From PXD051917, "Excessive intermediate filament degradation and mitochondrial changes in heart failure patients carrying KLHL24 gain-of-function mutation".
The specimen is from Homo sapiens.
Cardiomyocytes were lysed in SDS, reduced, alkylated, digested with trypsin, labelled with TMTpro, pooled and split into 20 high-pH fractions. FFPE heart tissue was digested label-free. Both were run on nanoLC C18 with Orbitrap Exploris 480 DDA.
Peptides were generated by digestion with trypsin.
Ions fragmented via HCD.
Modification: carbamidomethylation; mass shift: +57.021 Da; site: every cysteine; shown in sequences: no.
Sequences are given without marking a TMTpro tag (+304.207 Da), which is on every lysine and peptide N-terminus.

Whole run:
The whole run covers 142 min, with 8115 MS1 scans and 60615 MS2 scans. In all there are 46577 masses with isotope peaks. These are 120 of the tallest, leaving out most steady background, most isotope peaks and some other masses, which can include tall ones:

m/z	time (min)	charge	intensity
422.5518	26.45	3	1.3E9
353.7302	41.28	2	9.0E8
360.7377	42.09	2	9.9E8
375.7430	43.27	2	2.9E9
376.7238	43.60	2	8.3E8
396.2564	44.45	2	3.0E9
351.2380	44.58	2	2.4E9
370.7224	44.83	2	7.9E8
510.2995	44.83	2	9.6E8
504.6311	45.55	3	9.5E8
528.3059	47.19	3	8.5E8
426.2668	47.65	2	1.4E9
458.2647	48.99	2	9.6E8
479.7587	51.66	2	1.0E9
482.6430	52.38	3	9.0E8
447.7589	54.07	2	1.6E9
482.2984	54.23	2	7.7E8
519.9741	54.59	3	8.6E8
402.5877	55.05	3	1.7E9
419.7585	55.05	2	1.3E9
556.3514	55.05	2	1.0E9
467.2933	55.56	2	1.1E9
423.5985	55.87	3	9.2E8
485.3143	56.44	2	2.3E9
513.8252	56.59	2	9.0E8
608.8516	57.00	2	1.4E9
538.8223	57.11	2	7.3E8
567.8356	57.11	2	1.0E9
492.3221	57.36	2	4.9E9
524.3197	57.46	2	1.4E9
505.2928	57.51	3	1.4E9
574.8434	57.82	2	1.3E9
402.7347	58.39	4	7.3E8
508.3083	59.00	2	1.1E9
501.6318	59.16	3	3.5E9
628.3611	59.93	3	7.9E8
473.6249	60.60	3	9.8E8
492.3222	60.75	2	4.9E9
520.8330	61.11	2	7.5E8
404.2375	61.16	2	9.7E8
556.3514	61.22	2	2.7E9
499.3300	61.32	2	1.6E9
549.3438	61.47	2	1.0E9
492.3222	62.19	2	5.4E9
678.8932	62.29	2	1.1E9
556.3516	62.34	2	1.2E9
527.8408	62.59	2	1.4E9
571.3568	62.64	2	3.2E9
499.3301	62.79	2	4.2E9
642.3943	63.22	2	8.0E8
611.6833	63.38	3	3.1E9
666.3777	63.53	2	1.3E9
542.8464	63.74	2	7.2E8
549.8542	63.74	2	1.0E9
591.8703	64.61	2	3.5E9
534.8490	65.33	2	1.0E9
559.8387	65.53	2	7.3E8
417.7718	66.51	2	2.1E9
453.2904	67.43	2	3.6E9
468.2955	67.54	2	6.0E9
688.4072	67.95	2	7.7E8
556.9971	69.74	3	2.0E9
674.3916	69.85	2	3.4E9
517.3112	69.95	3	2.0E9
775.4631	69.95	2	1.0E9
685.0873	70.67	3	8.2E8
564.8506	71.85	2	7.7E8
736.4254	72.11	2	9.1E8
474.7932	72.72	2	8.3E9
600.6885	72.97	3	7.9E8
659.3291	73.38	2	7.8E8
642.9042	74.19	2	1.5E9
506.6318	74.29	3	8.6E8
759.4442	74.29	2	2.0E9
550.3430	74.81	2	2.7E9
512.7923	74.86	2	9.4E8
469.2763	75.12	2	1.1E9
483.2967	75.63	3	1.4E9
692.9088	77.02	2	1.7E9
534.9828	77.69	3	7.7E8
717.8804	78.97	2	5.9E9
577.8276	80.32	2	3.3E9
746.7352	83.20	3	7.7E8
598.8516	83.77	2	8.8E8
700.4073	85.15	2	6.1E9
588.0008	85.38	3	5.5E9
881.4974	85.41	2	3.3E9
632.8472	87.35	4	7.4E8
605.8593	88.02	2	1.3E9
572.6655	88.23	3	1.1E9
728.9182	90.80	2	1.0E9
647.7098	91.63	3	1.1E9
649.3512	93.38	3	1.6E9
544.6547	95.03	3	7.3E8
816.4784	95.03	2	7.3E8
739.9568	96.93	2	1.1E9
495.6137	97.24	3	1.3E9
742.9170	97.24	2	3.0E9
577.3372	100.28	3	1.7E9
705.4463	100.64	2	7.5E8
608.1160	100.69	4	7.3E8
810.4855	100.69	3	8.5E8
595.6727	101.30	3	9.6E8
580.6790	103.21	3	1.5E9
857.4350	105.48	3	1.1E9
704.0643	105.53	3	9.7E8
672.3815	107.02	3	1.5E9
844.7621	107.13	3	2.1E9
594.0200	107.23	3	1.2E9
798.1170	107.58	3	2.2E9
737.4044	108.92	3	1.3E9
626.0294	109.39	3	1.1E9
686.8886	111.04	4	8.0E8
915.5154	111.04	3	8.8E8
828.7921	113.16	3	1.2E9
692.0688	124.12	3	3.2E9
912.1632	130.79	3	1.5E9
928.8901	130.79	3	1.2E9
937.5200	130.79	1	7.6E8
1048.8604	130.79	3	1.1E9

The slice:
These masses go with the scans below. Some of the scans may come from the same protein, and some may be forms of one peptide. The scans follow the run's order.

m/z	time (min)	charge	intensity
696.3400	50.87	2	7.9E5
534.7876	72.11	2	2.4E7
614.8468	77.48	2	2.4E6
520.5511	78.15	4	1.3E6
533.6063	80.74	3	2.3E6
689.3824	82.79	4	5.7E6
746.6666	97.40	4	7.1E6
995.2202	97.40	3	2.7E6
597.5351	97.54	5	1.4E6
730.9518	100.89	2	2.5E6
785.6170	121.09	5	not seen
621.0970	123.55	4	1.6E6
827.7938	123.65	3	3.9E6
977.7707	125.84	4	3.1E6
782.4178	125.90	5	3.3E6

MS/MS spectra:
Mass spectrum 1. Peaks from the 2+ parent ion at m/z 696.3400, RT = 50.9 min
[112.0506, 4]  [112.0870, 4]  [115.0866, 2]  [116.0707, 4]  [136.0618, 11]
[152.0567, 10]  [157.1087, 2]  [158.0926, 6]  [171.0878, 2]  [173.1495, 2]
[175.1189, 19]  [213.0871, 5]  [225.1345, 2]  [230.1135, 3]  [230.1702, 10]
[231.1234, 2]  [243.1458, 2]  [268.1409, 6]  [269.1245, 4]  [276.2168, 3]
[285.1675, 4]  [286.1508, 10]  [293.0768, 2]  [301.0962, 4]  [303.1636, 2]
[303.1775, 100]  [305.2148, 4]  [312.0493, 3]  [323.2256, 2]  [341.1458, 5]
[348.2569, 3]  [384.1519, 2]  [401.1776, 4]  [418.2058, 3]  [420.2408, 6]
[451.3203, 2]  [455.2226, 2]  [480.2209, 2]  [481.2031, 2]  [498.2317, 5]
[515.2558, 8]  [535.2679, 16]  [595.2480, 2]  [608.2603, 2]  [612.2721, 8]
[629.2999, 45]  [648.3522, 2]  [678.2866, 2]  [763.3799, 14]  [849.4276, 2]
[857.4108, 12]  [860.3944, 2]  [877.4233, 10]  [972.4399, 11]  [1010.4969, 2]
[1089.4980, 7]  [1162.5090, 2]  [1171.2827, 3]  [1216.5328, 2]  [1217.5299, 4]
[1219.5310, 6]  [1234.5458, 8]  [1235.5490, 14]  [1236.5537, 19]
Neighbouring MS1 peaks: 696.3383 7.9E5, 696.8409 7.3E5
Candidate sequences:
1) DDIDNPDQR, probability 0.99
Peak assignments:
y1: 175.12
y2: 303.18
y3: 418.21
y4: 515.26
y5: 629.30
y7: 857.41
y8: 972.44
b1: 420.24
b2: 535.27
b3: 648.35
b4: 763.38
b5: 877.42
b7: 1089.50
y1-H2O: 157.11
y1-NH3: 158.09
y2-H2O: 285.17
y2-NH3: 286.15
y3-NH3: 401.18
y4-NH3: 498.23
y5-NH3: 612.27
b5-NH3: 860.39
a5: 849.43
internal PD: 213.09
internal PDQ: 341.15
immonium R-NH3: 112.09
tag ion: 305.21

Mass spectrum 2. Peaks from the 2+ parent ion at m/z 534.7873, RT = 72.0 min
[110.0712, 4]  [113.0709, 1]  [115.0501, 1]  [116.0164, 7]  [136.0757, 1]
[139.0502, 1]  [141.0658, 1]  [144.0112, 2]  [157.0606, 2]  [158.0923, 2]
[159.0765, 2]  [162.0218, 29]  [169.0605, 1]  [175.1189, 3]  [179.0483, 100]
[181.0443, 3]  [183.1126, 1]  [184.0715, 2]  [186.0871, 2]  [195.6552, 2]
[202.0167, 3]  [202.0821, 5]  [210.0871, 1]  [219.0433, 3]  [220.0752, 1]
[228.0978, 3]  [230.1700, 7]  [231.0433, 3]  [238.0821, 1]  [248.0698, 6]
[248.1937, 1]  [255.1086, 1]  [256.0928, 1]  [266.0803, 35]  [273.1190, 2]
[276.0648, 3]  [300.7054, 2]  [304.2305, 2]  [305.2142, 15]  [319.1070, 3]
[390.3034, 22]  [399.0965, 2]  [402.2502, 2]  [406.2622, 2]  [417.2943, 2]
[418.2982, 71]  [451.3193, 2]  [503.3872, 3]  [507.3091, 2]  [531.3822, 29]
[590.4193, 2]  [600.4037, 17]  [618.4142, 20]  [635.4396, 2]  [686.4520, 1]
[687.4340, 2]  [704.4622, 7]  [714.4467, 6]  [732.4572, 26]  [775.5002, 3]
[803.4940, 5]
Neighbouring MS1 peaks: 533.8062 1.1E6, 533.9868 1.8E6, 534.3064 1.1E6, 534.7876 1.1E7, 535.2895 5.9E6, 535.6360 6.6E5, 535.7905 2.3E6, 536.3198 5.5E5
Candidate sequences:
1) IISNASC, probability 0.95
Peak assignments:
y1: 179.05
y2: 266.08
b1: 418.30
b2: 531.38
b3: 618.41
b4: 732.46
b5: 803.49
y2-H2O: 248.07
y3-H2O: 319.11
b3-H2O: 600.40
b4-H2O: 714.45
a1: 390.30
a2: 503.39
a3: 590.42
a4: 704.46
a5: 775.50
internal AS-H2O: 141.07
internal NA-CO: 158.09
internal AS: 159.08
internal SN-H2O: 184.07
internal NA: 186.09
internal SN: 202.08
internal SNA-H2O: 255.11
internal SNA: 273.12
tag ion: 305.21

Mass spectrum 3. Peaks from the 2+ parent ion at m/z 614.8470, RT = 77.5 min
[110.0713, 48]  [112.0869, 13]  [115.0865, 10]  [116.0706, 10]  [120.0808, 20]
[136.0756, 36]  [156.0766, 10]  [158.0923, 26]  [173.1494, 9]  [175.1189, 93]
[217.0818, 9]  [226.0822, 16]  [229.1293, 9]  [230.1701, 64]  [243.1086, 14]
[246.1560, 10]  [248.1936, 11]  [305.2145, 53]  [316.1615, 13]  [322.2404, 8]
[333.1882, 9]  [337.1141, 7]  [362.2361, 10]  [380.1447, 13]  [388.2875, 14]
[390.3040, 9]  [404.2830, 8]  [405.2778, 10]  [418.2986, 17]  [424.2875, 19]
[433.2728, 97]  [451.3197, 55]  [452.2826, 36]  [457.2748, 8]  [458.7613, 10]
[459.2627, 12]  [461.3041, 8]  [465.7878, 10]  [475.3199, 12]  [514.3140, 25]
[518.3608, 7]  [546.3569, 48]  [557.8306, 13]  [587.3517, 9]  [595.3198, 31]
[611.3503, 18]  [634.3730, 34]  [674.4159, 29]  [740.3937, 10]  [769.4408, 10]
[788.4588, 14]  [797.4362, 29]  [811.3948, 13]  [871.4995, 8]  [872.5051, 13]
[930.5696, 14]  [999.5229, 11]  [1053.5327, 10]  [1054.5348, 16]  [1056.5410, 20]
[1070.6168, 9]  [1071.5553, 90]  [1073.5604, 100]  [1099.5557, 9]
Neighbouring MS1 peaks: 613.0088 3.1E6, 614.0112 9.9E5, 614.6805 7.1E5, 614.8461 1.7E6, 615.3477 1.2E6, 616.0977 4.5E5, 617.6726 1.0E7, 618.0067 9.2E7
Candidate sequences:
1) LSEYVSAR, probability 0.99
Peak assignments:
y1: 175.12
y2: 246.16
y3: 333.19
y5: 595.32
y7: 811.39
b1: 418.30
b3: 634.37
b4: 797.44
y1-NH3: 158.09
y2-NH3: 229.13
y3-NH3: 316.16
a1: 390.30
a4: 769.44
internal SEY: 380.14
immonium R-NH3: 112.09
immonium Y: 136.08
tag ion: 305.21

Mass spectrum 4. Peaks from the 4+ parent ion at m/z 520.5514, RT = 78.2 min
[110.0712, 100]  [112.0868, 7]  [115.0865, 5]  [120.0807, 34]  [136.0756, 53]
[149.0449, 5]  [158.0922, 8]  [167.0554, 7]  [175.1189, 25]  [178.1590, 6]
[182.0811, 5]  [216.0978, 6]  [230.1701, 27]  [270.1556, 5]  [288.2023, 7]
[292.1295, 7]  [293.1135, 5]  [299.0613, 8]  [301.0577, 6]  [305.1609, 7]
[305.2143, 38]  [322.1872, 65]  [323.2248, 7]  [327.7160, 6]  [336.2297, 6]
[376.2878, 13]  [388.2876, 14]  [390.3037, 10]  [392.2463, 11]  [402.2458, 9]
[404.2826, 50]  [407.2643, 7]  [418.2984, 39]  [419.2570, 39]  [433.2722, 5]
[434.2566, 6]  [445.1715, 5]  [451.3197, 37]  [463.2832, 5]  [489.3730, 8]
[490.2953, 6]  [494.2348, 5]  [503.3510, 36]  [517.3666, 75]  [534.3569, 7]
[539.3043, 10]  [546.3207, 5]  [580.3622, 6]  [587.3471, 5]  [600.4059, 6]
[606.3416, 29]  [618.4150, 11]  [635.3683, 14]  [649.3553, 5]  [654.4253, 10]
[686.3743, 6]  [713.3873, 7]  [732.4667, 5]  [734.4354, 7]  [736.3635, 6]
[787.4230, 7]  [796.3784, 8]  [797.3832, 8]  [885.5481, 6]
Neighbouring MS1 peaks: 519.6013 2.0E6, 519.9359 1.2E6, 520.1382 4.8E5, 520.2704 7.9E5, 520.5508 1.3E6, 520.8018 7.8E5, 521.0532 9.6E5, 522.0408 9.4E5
Candidate sequences:
1) LVHQEKLEGDFR, probability 0.99
Peak assignments:
y1: 175.12
y2: 322.19
y4: 494.23
y6: 736.36
y8++: 649.36
y9++: 713.39
b1: 418.30
b2: 517.37
b3: 654.43
b3++: 327.72
y1-NH3: 158.09
y2-NH3: 305.16
a1: 390.30
a2: 489.37
immonium H: 110.07
immonium R-NH3: 112.09
immonium F: 120.08
tag ion: 305.21

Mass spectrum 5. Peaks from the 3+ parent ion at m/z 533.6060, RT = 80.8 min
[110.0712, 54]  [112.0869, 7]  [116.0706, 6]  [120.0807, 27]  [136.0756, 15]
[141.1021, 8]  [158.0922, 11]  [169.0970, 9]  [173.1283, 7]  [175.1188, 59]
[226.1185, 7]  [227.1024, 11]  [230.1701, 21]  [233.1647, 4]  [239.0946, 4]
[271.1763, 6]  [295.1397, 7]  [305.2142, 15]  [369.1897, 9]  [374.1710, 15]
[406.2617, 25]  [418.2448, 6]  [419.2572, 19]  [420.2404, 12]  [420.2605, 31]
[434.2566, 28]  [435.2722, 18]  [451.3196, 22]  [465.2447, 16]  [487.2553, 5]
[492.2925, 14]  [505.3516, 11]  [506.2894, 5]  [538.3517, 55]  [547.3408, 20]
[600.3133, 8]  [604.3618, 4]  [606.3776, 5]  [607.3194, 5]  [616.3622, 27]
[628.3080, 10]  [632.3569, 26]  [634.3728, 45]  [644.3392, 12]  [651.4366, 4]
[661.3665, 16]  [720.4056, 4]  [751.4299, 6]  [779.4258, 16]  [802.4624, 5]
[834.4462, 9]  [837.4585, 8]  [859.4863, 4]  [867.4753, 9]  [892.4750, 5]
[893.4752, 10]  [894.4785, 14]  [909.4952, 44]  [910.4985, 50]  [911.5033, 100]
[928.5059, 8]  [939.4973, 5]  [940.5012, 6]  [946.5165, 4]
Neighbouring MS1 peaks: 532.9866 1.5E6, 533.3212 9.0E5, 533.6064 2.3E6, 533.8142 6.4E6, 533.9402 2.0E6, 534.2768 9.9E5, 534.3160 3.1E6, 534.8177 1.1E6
Candidate sequences:
1) CYHNLDAFVR, probability 0.99
Peak assignments:
y1: 175.12
y4: 492.29
y5: 607.32
y6: 720.41
y7: 834.45
b1: 465.24
b2: 628.31
y1-NH3: 158.09
a2: 600.31
immonium H: 110.07
immonium R-NH3: 112.09
immonium F: 120.08
immonium Y: 136.08
tag ion: 305.21
Looks chimeric with: ELSPAGSISK, 3+, precursor 532.99. Ions: y1 451.32, y2 538.35, b2 547.34, b3 634.37, y3 651.44, b5 802.46, b6 859.49, b7 946.52

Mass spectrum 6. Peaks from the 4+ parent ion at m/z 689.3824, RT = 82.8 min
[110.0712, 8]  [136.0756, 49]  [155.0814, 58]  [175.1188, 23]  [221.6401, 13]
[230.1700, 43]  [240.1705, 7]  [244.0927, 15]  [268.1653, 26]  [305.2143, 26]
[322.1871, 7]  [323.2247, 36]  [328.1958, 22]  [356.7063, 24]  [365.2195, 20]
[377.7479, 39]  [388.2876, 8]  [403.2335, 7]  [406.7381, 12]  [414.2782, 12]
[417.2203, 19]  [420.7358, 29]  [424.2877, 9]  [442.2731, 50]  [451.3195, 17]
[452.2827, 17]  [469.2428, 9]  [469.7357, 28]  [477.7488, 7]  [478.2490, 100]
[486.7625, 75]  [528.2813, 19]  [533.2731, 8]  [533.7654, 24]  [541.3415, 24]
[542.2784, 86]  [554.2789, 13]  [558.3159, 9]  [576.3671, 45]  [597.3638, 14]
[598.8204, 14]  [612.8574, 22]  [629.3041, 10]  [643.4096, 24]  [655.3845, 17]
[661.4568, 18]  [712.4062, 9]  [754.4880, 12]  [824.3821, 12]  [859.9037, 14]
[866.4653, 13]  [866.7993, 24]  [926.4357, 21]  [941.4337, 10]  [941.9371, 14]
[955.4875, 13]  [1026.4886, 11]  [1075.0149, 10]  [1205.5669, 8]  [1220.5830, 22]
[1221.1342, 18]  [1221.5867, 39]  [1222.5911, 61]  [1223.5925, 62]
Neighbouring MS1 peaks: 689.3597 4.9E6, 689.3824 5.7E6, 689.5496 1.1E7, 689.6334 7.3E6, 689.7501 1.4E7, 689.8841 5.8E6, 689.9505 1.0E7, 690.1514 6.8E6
Candidate sequences:
1) KSLGDDISSETSGDFRK, probability 0.60
Peak assignments:
y1: 451.32
y3: 754.49
y3++: 377.75
b6++: 612.86
tag ion: 305.21

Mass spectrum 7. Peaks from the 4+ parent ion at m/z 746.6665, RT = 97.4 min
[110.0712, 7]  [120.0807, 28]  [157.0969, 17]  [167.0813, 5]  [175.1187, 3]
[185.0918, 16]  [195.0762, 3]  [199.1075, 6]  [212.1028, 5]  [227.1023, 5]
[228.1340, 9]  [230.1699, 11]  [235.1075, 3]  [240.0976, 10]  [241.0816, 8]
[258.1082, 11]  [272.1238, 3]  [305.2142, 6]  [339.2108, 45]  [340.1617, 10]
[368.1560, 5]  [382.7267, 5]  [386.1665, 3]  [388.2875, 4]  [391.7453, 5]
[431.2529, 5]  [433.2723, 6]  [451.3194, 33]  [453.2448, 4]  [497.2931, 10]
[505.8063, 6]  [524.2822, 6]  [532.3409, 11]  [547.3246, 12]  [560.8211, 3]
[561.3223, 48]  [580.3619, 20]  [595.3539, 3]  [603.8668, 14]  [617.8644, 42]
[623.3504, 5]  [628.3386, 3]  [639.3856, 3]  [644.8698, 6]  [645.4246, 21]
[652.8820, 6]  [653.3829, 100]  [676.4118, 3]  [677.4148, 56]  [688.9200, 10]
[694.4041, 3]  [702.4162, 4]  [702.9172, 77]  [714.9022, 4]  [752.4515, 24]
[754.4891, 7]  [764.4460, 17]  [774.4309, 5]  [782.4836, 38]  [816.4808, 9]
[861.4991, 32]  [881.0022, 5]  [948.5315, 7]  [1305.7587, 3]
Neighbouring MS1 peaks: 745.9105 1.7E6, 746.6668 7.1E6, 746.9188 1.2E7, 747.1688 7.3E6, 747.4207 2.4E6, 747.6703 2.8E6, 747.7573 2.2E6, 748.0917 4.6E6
Candidate sequences:
1) QVIHPNQIAVVQEQFSPSPEK, probability 0.99
Peak assignments:
y1: 451.32
y2: 580.36
y3: 677.41
y3++: 339.21
y4: 764.45
y4++: 382.73
y5: 861.50
y5++: 431.25
y6: 948.53
b1: 433.27
b2: 532.34
b3: 645.42
b4: 782.48
b4++: 391.75
b6++: 497.29
b7++: 561.32
b8++: 617.86
b9: 1305.76
b9++: 653.38
b10++: 702.92
b11++: 752.45
b12++: 816.48
b13++: 881.00
b9-NH3++: 644.87
b10-NH3++: 694.40
a4: 754.49
internal SP-CO: 157.10
internal SP-H2O: 167.08
internal SP: 185.09
internal PE-CO: 199.11
internal PN: 212.10
internal PE: 227.10
internal VQ: 228.13
internal FS: 235.11
internal QE-H2O: 240.10
internal QE: 258.11
internal SPS: 272.12
internal PNQ: 340.16
internal QEQ-H2O: 368.16
internal QEQ: 386.17
internal PNQI: 453.24
internal PNQIA: 524.28
internal PNQIAV: 623.35
immonium H: 110.07
immonium F: 120.08
tag ion: 305.21

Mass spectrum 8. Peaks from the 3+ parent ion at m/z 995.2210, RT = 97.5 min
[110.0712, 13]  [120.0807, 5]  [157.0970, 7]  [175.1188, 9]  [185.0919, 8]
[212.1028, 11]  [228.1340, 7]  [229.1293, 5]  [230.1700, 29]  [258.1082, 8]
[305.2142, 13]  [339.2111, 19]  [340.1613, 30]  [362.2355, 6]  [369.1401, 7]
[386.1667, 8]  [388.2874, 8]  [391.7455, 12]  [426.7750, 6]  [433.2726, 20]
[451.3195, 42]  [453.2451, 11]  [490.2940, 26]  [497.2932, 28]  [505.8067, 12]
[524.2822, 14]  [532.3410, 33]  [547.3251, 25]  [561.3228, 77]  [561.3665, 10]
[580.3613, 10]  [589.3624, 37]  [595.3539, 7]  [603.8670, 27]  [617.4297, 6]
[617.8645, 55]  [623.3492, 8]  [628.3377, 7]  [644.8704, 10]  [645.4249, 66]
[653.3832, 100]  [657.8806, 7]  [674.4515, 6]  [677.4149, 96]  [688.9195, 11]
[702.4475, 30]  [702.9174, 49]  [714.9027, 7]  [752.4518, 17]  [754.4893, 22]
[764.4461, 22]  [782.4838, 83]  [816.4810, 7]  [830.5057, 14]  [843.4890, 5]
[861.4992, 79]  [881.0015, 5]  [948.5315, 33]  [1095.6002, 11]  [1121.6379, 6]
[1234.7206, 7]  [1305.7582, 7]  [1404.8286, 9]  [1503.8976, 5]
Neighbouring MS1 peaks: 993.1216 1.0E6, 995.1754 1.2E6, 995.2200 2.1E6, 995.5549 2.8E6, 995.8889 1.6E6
Same neutral mass as scan 7, in a different charge state and at about the same time. The peaks in common include that scan's b13++, y1, y2, y3, y3++, y4, y5 and y6.
Candidate sequences:
1) QVIHPNQIAVVQEQFSPSPEK, probability 0.99
Peak assignments:
y1: 451.32
y2: 580.36
y3: 677.41
y3++: 339.21
y4: 764.45
y5: 861.50
y6: 948.53
y7: 1095.60
b1: 433.27
b2: 532.34
b3: 645.42
b4: 782.48
b4++: 391.75
b6++: 497.29
b7: 1121.64
b7++: 561.32
b8: 1234.72
b8++: 617.86
b9: 1305.76
b9++: 653.38
b10: 1404.83
b10++: 702.92
b11: 1503.90
b11++: 752.45
b12++: 816.48
b13++: 881.00
y5-H2O: 843.49
b9-NH3++: 644.87
a3: 617.43
a4: 754.49
internal SP-CO: 157.10
internal SP: 185.09
internal PN: 212.10
internal VQ: 228.13
internal QE: 258.11
internal PNQ: 340.16
internal QEQ: 386.17
internal PNQI: 453.25
internal PNQIA: 524.28
internal PNQIAV: 623.35
immonium H: 110.07
immonium F: 120.08
tag ion: 305.21

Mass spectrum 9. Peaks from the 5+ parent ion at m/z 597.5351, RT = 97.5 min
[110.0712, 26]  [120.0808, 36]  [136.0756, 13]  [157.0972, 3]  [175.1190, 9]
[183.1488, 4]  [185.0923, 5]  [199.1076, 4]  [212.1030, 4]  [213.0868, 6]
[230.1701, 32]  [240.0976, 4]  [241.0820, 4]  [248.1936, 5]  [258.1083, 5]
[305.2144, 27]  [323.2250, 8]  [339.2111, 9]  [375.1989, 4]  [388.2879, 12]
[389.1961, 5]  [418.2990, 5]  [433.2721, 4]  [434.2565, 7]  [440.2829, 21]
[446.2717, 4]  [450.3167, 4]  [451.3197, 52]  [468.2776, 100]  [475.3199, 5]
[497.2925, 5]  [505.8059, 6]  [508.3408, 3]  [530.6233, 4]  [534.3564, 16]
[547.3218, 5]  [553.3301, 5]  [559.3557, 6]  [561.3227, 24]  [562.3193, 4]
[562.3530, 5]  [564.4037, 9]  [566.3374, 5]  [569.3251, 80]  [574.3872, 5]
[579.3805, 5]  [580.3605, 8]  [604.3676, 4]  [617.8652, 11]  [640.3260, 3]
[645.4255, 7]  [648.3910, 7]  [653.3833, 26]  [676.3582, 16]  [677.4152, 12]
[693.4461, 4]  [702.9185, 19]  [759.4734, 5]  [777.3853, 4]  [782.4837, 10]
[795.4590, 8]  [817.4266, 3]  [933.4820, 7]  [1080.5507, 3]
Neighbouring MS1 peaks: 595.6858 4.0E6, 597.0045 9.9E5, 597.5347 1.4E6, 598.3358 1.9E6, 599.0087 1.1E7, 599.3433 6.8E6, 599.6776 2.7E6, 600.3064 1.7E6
Same neutral mass as scan 8, at another charge and at about the same time. Recurring here: that scan's b7++, b8++, b9++, b10++, y1, y2, y3 and y3++.
Candidate sequences:
1) QVIHPNQIAVVQEQFSPSPEK, probability 0.99
Peak assignments:
y1: 451.32
y2: 580.36
y3: 677.42
y3++: 339.21
b1: 433.27
b3: 645.43
b4: 782.48
b6++: 497.29
b7++: 561.32
b8++: 617.87
b9++: 653.38
b10++: 702.92
y2-H2O: 562.35
immonium H: 110.07
immonium F: 120.08
tag ion: 305.21
Looks chimeric with: EAGNINQSLLTLGR, 3+, precursor 597.34. Ions: y1 175.12, y4 446.27, y5 559.36, b3 562.32, b4 676.36, y7 759.47

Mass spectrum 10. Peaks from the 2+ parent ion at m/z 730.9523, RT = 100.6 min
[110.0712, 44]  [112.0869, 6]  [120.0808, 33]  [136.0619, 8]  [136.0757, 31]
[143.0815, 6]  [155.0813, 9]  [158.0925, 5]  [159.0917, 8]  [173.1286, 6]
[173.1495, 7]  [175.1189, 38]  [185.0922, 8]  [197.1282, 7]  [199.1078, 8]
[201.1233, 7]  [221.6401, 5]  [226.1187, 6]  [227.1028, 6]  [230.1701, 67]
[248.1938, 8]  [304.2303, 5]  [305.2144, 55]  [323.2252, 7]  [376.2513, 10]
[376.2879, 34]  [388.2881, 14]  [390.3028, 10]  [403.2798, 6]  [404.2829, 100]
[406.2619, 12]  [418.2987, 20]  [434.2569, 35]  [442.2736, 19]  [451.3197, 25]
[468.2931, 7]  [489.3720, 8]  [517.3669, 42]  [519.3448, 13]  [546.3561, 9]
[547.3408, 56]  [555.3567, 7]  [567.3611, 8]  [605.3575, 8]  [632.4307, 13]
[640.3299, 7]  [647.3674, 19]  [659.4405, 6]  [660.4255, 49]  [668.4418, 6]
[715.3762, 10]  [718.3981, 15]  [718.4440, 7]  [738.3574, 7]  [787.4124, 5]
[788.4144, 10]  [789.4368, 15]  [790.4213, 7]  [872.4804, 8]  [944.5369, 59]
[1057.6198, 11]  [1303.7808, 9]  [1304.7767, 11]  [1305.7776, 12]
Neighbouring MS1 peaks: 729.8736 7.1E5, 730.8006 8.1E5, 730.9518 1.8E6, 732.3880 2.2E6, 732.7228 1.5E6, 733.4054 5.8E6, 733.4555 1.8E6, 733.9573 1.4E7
Candidate sequences:
1) VIPELN[-17.0265]GK, probability 0.60
Peak assignments:
y1: 451.32
y3: 605.36
y4: 718.44
y6: 944.54
y7: 1057.62
b1: 404.28
b2: 517.37
a1: 376.29
a2: 489.37
tag ion: 305.21

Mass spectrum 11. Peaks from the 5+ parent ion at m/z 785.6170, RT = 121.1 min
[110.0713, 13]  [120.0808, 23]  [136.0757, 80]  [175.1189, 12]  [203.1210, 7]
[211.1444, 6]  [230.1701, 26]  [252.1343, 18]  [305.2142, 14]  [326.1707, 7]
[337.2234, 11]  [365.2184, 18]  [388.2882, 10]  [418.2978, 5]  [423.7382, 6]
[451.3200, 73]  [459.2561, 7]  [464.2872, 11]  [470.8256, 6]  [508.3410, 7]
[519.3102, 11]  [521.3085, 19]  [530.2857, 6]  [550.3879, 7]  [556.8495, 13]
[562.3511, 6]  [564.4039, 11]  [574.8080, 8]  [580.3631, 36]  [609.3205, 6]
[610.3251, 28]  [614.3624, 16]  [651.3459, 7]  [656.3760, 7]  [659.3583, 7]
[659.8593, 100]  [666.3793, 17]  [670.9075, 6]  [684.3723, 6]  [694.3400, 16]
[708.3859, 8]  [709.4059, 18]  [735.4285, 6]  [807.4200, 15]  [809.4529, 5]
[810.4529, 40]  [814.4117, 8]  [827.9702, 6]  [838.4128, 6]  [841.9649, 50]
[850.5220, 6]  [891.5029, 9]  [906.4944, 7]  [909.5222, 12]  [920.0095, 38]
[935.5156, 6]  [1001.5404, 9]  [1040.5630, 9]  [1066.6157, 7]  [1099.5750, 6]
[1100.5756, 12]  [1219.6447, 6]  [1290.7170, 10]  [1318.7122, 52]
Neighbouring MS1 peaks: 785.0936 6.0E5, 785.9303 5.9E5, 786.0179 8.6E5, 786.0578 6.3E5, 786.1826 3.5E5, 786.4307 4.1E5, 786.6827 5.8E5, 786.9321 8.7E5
Candidate sequences:
1) VDFPTAIGM[+15.9949]VVERDDGSTLMEIDGDKGK, probability 0.55
2) VDFPTAIGMVVERDDGSTLM[+15.9949]EIDGDKGK, probability 0.35
Localization is not certain.
Peak assignments, taking the likeliest candidate:
y1: 451.32
y2: 508.34
y3++: 470.83
y5++: 556.85
y6++: 614.36
y7++: 670.91
y8++: 735.43
b2: 519.31
b3: 666.38
b6: 935.52
immonium F: 120.08
tag ion: 305.21

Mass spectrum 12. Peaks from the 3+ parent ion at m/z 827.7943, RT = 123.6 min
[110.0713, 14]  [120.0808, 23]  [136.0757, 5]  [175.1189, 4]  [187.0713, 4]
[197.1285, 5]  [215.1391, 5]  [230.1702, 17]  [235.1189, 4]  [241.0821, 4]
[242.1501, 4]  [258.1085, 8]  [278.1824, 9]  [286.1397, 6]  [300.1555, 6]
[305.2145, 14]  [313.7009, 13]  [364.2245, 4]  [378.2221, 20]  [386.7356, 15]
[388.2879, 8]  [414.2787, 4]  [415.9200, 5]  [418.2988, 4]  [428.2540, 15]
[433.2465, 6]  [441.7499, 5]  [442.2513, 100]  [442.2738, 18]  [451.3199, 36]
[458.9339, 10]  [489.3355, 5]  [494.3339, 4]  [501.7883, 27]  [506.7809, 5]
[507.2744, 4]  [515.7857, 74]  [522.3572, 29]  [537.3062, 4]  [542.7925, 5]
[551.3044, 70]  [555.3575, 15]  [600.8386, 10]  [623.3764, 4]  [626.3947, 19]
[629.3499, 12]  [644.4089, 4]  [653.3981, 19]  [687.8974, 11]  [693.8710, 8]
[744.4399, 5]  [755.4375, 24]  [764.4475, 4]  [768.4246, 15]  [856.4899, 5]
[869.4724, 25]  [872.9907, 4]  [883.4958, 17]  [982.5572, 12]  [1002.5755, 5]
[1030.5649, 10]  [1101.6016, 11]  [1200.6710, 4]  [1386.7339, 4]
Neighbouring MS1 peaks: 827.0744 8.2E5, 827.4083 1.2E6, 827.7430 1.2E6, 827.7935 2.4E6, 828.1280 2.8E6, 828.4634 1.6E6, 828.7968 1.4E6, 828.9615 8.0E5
Candidate sequences:
1) HLAEQFAVGEIITDMAK, probability 0.99
Peak assignments:
y1: 451.32
y2: 522.36
y3: 653.40
y4: 768.42
y5: 869.47
y6: 982.56
b1: 442.27
b2: 555.36
b2++: 278.18
b3: 626.39
b3++: 313.70
b4: 755.44
b4++: 378.22
b5: 883.50
b5++: 442.25
b6: 1030.56
b6++: 515.79
b7: 1101.60
b7++: 551.30
b8: 1200.67
b8++: 600.84
b9++: 629.35
b10: 1386.73
b10++: 693.87
b5-H2O++: 433.25
b6-H2O++: 506.78
b6-NH3++: 507.27
b7-NH3++: 542.79
a1: 414.28
a6: 1002.58
internal GE: 187.07
internal IT-H2O: 197.13
internal IT: 215.14
internal EQ: 258.11
internal VGE: 286.14
internal GEI: 300.16
immonium H: 110.07
immonium F: 120.08
tag ion: 305.21

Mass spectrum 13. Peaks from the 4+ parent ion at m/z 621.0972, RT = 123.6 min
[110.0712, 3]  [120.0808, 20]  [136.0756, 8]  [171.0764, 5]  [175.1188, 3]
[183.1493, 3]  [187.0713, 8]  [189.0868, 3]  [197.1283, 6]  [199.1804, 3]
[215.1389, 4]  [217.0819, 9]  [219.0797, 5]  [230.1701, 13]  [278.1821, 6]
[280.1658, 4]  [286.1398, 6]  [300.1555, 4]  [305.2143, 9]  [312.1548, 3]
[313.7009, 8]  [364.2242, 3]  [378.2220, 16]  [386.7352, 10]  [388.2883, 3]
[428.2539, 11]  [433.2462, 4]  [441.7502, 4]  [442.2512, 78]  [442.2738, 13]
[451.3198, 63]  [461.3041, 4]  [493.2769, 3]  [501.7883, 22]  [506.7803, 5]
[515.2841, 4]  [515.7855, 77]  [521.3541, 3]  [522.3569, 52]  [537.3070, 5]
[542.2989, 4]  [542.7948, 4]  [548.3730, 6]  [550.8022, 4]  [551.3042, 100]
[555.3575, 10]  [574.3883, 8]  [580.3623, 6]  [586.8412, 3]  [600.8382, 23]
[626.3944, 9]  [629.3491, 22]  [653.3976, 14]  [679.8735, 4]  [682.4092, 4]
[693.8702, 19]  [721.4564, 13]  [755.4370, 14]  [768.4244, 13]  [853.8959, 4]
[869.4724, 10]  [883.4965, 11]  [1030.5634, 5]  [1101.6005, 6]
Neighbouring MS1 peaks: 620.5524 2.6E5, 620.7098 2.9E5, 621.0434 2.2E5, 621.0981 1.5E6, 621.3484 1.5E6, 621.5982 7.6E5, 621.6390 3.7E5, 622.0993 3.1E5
Same neutral mass as scan 12, in a different charge state and at about the same time. Recurring here: that scan's b8++, b9++, b10++, y1, y2, y3, y4 and y5.
Candidate sequences:
1) HLAEQFAVGEIITDMAK, probability 0.99
Peak assignments:
y1: 451.32
y2: 522.36
y3: 653.40
y4: 768.42
y5: 869.47
b1: 442.27
b2: 555.36
b2++: 278.18
b3: 626.39
b3++: 313.70
b4: 755.44
b4++: 378.22
b5: 883.50
b5++: 442.25
b6: 1030.56
b6++: 515.79
b7: 1101.60
b7++: 551.30
b8++: 600.84
b9++: 629.35
b10++: 693.87
b5-H2O++: 433.25
b6-H2O++: 506.78
b7-H2O++: 542.30
b7-NH3++: 542.79
internal GE: 187.07
internal TD-CO: 189.09
internal IT-H2O: 197.13
internal IT: 215.14
internal TD: 217.08
internal VGE: 286.14
internal GEI: 300.16
immonium H: 110.07
immonium F: 120.08
tag ion: 305.21

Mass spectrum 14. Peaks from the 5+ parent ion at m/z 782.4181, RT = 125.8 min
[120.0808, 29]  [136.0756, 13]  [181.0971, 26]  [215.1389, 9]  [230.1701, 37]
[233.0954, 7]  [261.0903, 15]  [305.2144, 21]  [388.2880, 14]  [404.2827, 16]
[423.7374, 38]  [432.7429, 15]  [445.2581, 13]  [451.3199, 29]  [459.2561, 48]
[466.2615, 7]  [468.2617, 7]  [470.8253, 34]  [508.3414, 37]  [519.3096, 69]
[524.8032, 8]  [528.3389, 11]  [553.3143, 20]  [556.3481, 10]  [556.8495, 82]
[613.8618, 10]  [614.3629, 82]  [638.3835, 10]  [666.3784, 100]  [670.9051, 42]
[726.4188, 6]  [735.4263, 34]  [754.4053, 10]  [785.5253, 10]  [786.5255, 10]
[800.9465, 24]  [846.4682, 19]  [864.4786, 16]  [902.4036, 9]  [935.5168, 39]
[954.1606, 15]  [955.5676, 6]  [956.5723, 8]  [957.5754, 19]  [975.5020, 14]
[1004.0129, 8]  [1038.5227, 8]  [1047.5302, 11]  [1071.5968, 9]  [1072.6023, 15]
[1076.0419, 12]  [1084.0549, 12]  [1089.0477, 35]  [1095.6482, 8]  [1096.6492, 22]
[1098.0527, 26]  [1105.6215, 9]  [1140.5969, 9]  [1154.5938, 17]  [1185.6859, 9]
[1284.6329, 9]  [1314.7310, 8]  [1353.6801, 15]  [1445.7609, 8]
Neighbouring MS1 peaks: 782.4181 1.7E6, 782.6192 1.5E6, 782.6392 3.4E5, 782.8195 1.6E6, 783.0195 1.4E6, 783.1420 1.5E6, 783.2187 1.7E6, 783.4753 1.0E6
Candidate sequences:
1) VDFPTAIGMVVERDDGSTLMEIDGDKGK, probability 0.99
Peak assignments:
y1: 451.32
y2: 508.34
y3++: 470.83
y4++: 528.34
y5++: 556.85
y6++: 614.36
y7++: 670.91
y8++: 735.43
y9++: 800.95
y21+++: 954.16
b1: 404.28
b2: 519.31
b3: 666.38
b5: 864.48
b6: 935.52
b8: 1105.62
b15++: 975.50
b16++: 1004.01
b17++: 1047.53
b18++: 1098.05
b19++: 1154.59
b21++: 1284.63
y8-H2O++: 726.42
b5-H2O: 846.47
b17-H2O++: 1038.52
b18-H2O++: 1089.05
a3: 638.38
internal TL: 215.14
internal ME-CO: 233.10
internal ME: 261.09
immonium F: 120.08
tag ion: 305.21

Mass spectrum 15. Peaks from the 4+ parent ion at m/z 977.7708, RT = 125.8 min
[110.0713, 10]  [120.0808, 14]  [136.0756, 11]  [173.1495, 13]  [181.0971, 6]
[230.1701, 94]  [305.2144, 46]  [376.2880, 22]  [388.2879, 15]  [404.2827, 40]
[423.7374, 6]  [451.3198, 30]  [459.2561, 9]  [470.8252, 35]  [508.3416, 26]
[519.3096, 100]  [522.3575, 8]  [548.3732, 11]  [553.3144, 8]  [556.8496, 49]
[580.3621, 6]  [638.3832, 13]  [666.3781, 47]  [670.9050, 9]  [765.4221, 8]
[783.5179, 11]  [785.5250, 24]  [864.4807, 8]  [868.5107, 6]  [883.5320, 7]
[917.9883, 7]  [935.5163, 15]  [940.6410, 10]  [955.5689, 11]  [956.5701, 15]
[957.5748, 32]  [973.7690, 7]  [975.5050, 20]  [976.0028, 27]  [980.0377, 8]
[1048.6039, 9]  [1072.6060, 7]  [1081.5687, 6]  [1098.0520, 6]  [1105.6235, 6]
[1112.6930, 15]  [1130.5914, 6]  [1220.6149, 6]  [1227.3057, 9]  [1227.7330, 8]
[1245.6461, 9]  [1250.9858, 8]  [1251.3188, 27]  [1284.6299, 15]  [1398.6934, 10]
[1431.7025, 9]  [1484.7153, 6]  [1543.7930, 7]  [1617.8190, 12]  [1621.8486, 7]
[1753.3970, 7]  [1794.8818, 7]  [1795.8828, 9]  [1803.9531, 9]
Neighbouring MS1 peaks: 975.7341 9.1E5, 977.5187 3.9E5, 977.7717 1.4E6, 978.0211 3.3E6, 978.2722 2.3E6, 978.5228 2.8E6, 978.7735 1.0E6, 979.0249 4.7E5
The same neutral mass as scan 14, at another charge and at about the same time. Shared peaks include that scan's b15++, b18++, b21++, y1, y2, y3++, y5++ and y7++.
Candidate sequences:
1) VDFPTAIGMVVERDDGSTLMEIDGDKGK, probability 0.99
Peak assignments:
y1: 451.32
y2: 508.34
y3: 940.64
y3++: 470.83
y5: 1112.69
y5++: 556.85
y7++: 670.91
y13++: 980.04
y25++: 1621.85
y25+++: 1081.57
y26+++: 1130.59
b1: 404.28
b2: 519.31
b3: 666.38
b5: 864.48
b6: 935.52
b7: 1048.60
b8: 1105.62
b14++: 917.99
b15++: 975.51
b18++: 1098.05
b21++: 1284.63
b23++: 1398.69
b25++: 1484.72
a1: 376.29
a3: 638.38
immonium F: 120.08
tag ion: 305.21
b15++ iso1: 976.00

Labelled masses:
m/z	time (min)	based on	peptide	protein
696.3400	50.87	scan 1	DDIDNPDQR	ABCD4
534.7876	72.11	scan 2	IISNASC	GAPDH (or a close relative)
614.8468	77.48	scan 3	LSEYVSAR	B4GALNT3
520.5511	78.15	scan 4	LVHQEKLEGDFR	ABCD4
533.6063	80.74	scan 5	CYHNLDAFVR	CNOT1
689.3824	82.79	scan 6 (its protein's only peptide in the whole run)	KSLGDDISSETSGDFRK (uncertain)	ANXA3, if the peptide is right (rests on one peptide)
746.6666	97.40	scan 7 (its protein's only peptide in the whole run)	QVIHPNQIAVVQEQFSPSPEK	CLYBL (rests on one peptide)
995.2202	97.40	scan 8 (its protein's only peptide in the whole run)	QVIHPNQIAVVQEQFSPSPEK	CLYBL (rests on one peptide)
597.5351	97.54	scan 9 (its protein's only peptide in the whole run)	QVIHPNQIAVVQEQFSPSPEK	CLYBL (rests on one peptide)
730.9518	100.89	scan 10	VIPELN[-17.0265]GK (uncertain)	GAPDH, if the peptide is right
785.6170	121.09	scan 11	VDFPTAIGM[+15.9949]VVERDDGSTLMEIDGDKGK (site uncertain)	ACTL6A
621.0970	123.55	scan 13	HLAEQFAVGEIITDMAK	VRK1
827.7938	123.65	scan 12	HLAEQFAVGEIITDMAK	VRK1
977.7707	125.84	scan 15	VDFPTAIGMVVERDDGSTLMEIDGDKGK	ACTL6A
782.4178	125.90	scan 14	VDFPTAIGMVVERDDGSTLMEIDGDKGK	ACTL6A

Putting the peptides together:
- Scans 1 and 4: 2 peptides of Lysosomal cobalamin transporter ABCD4 (ABCD4, O14678). These scans cover residues 137-145 and 212-223 of its 606 residues.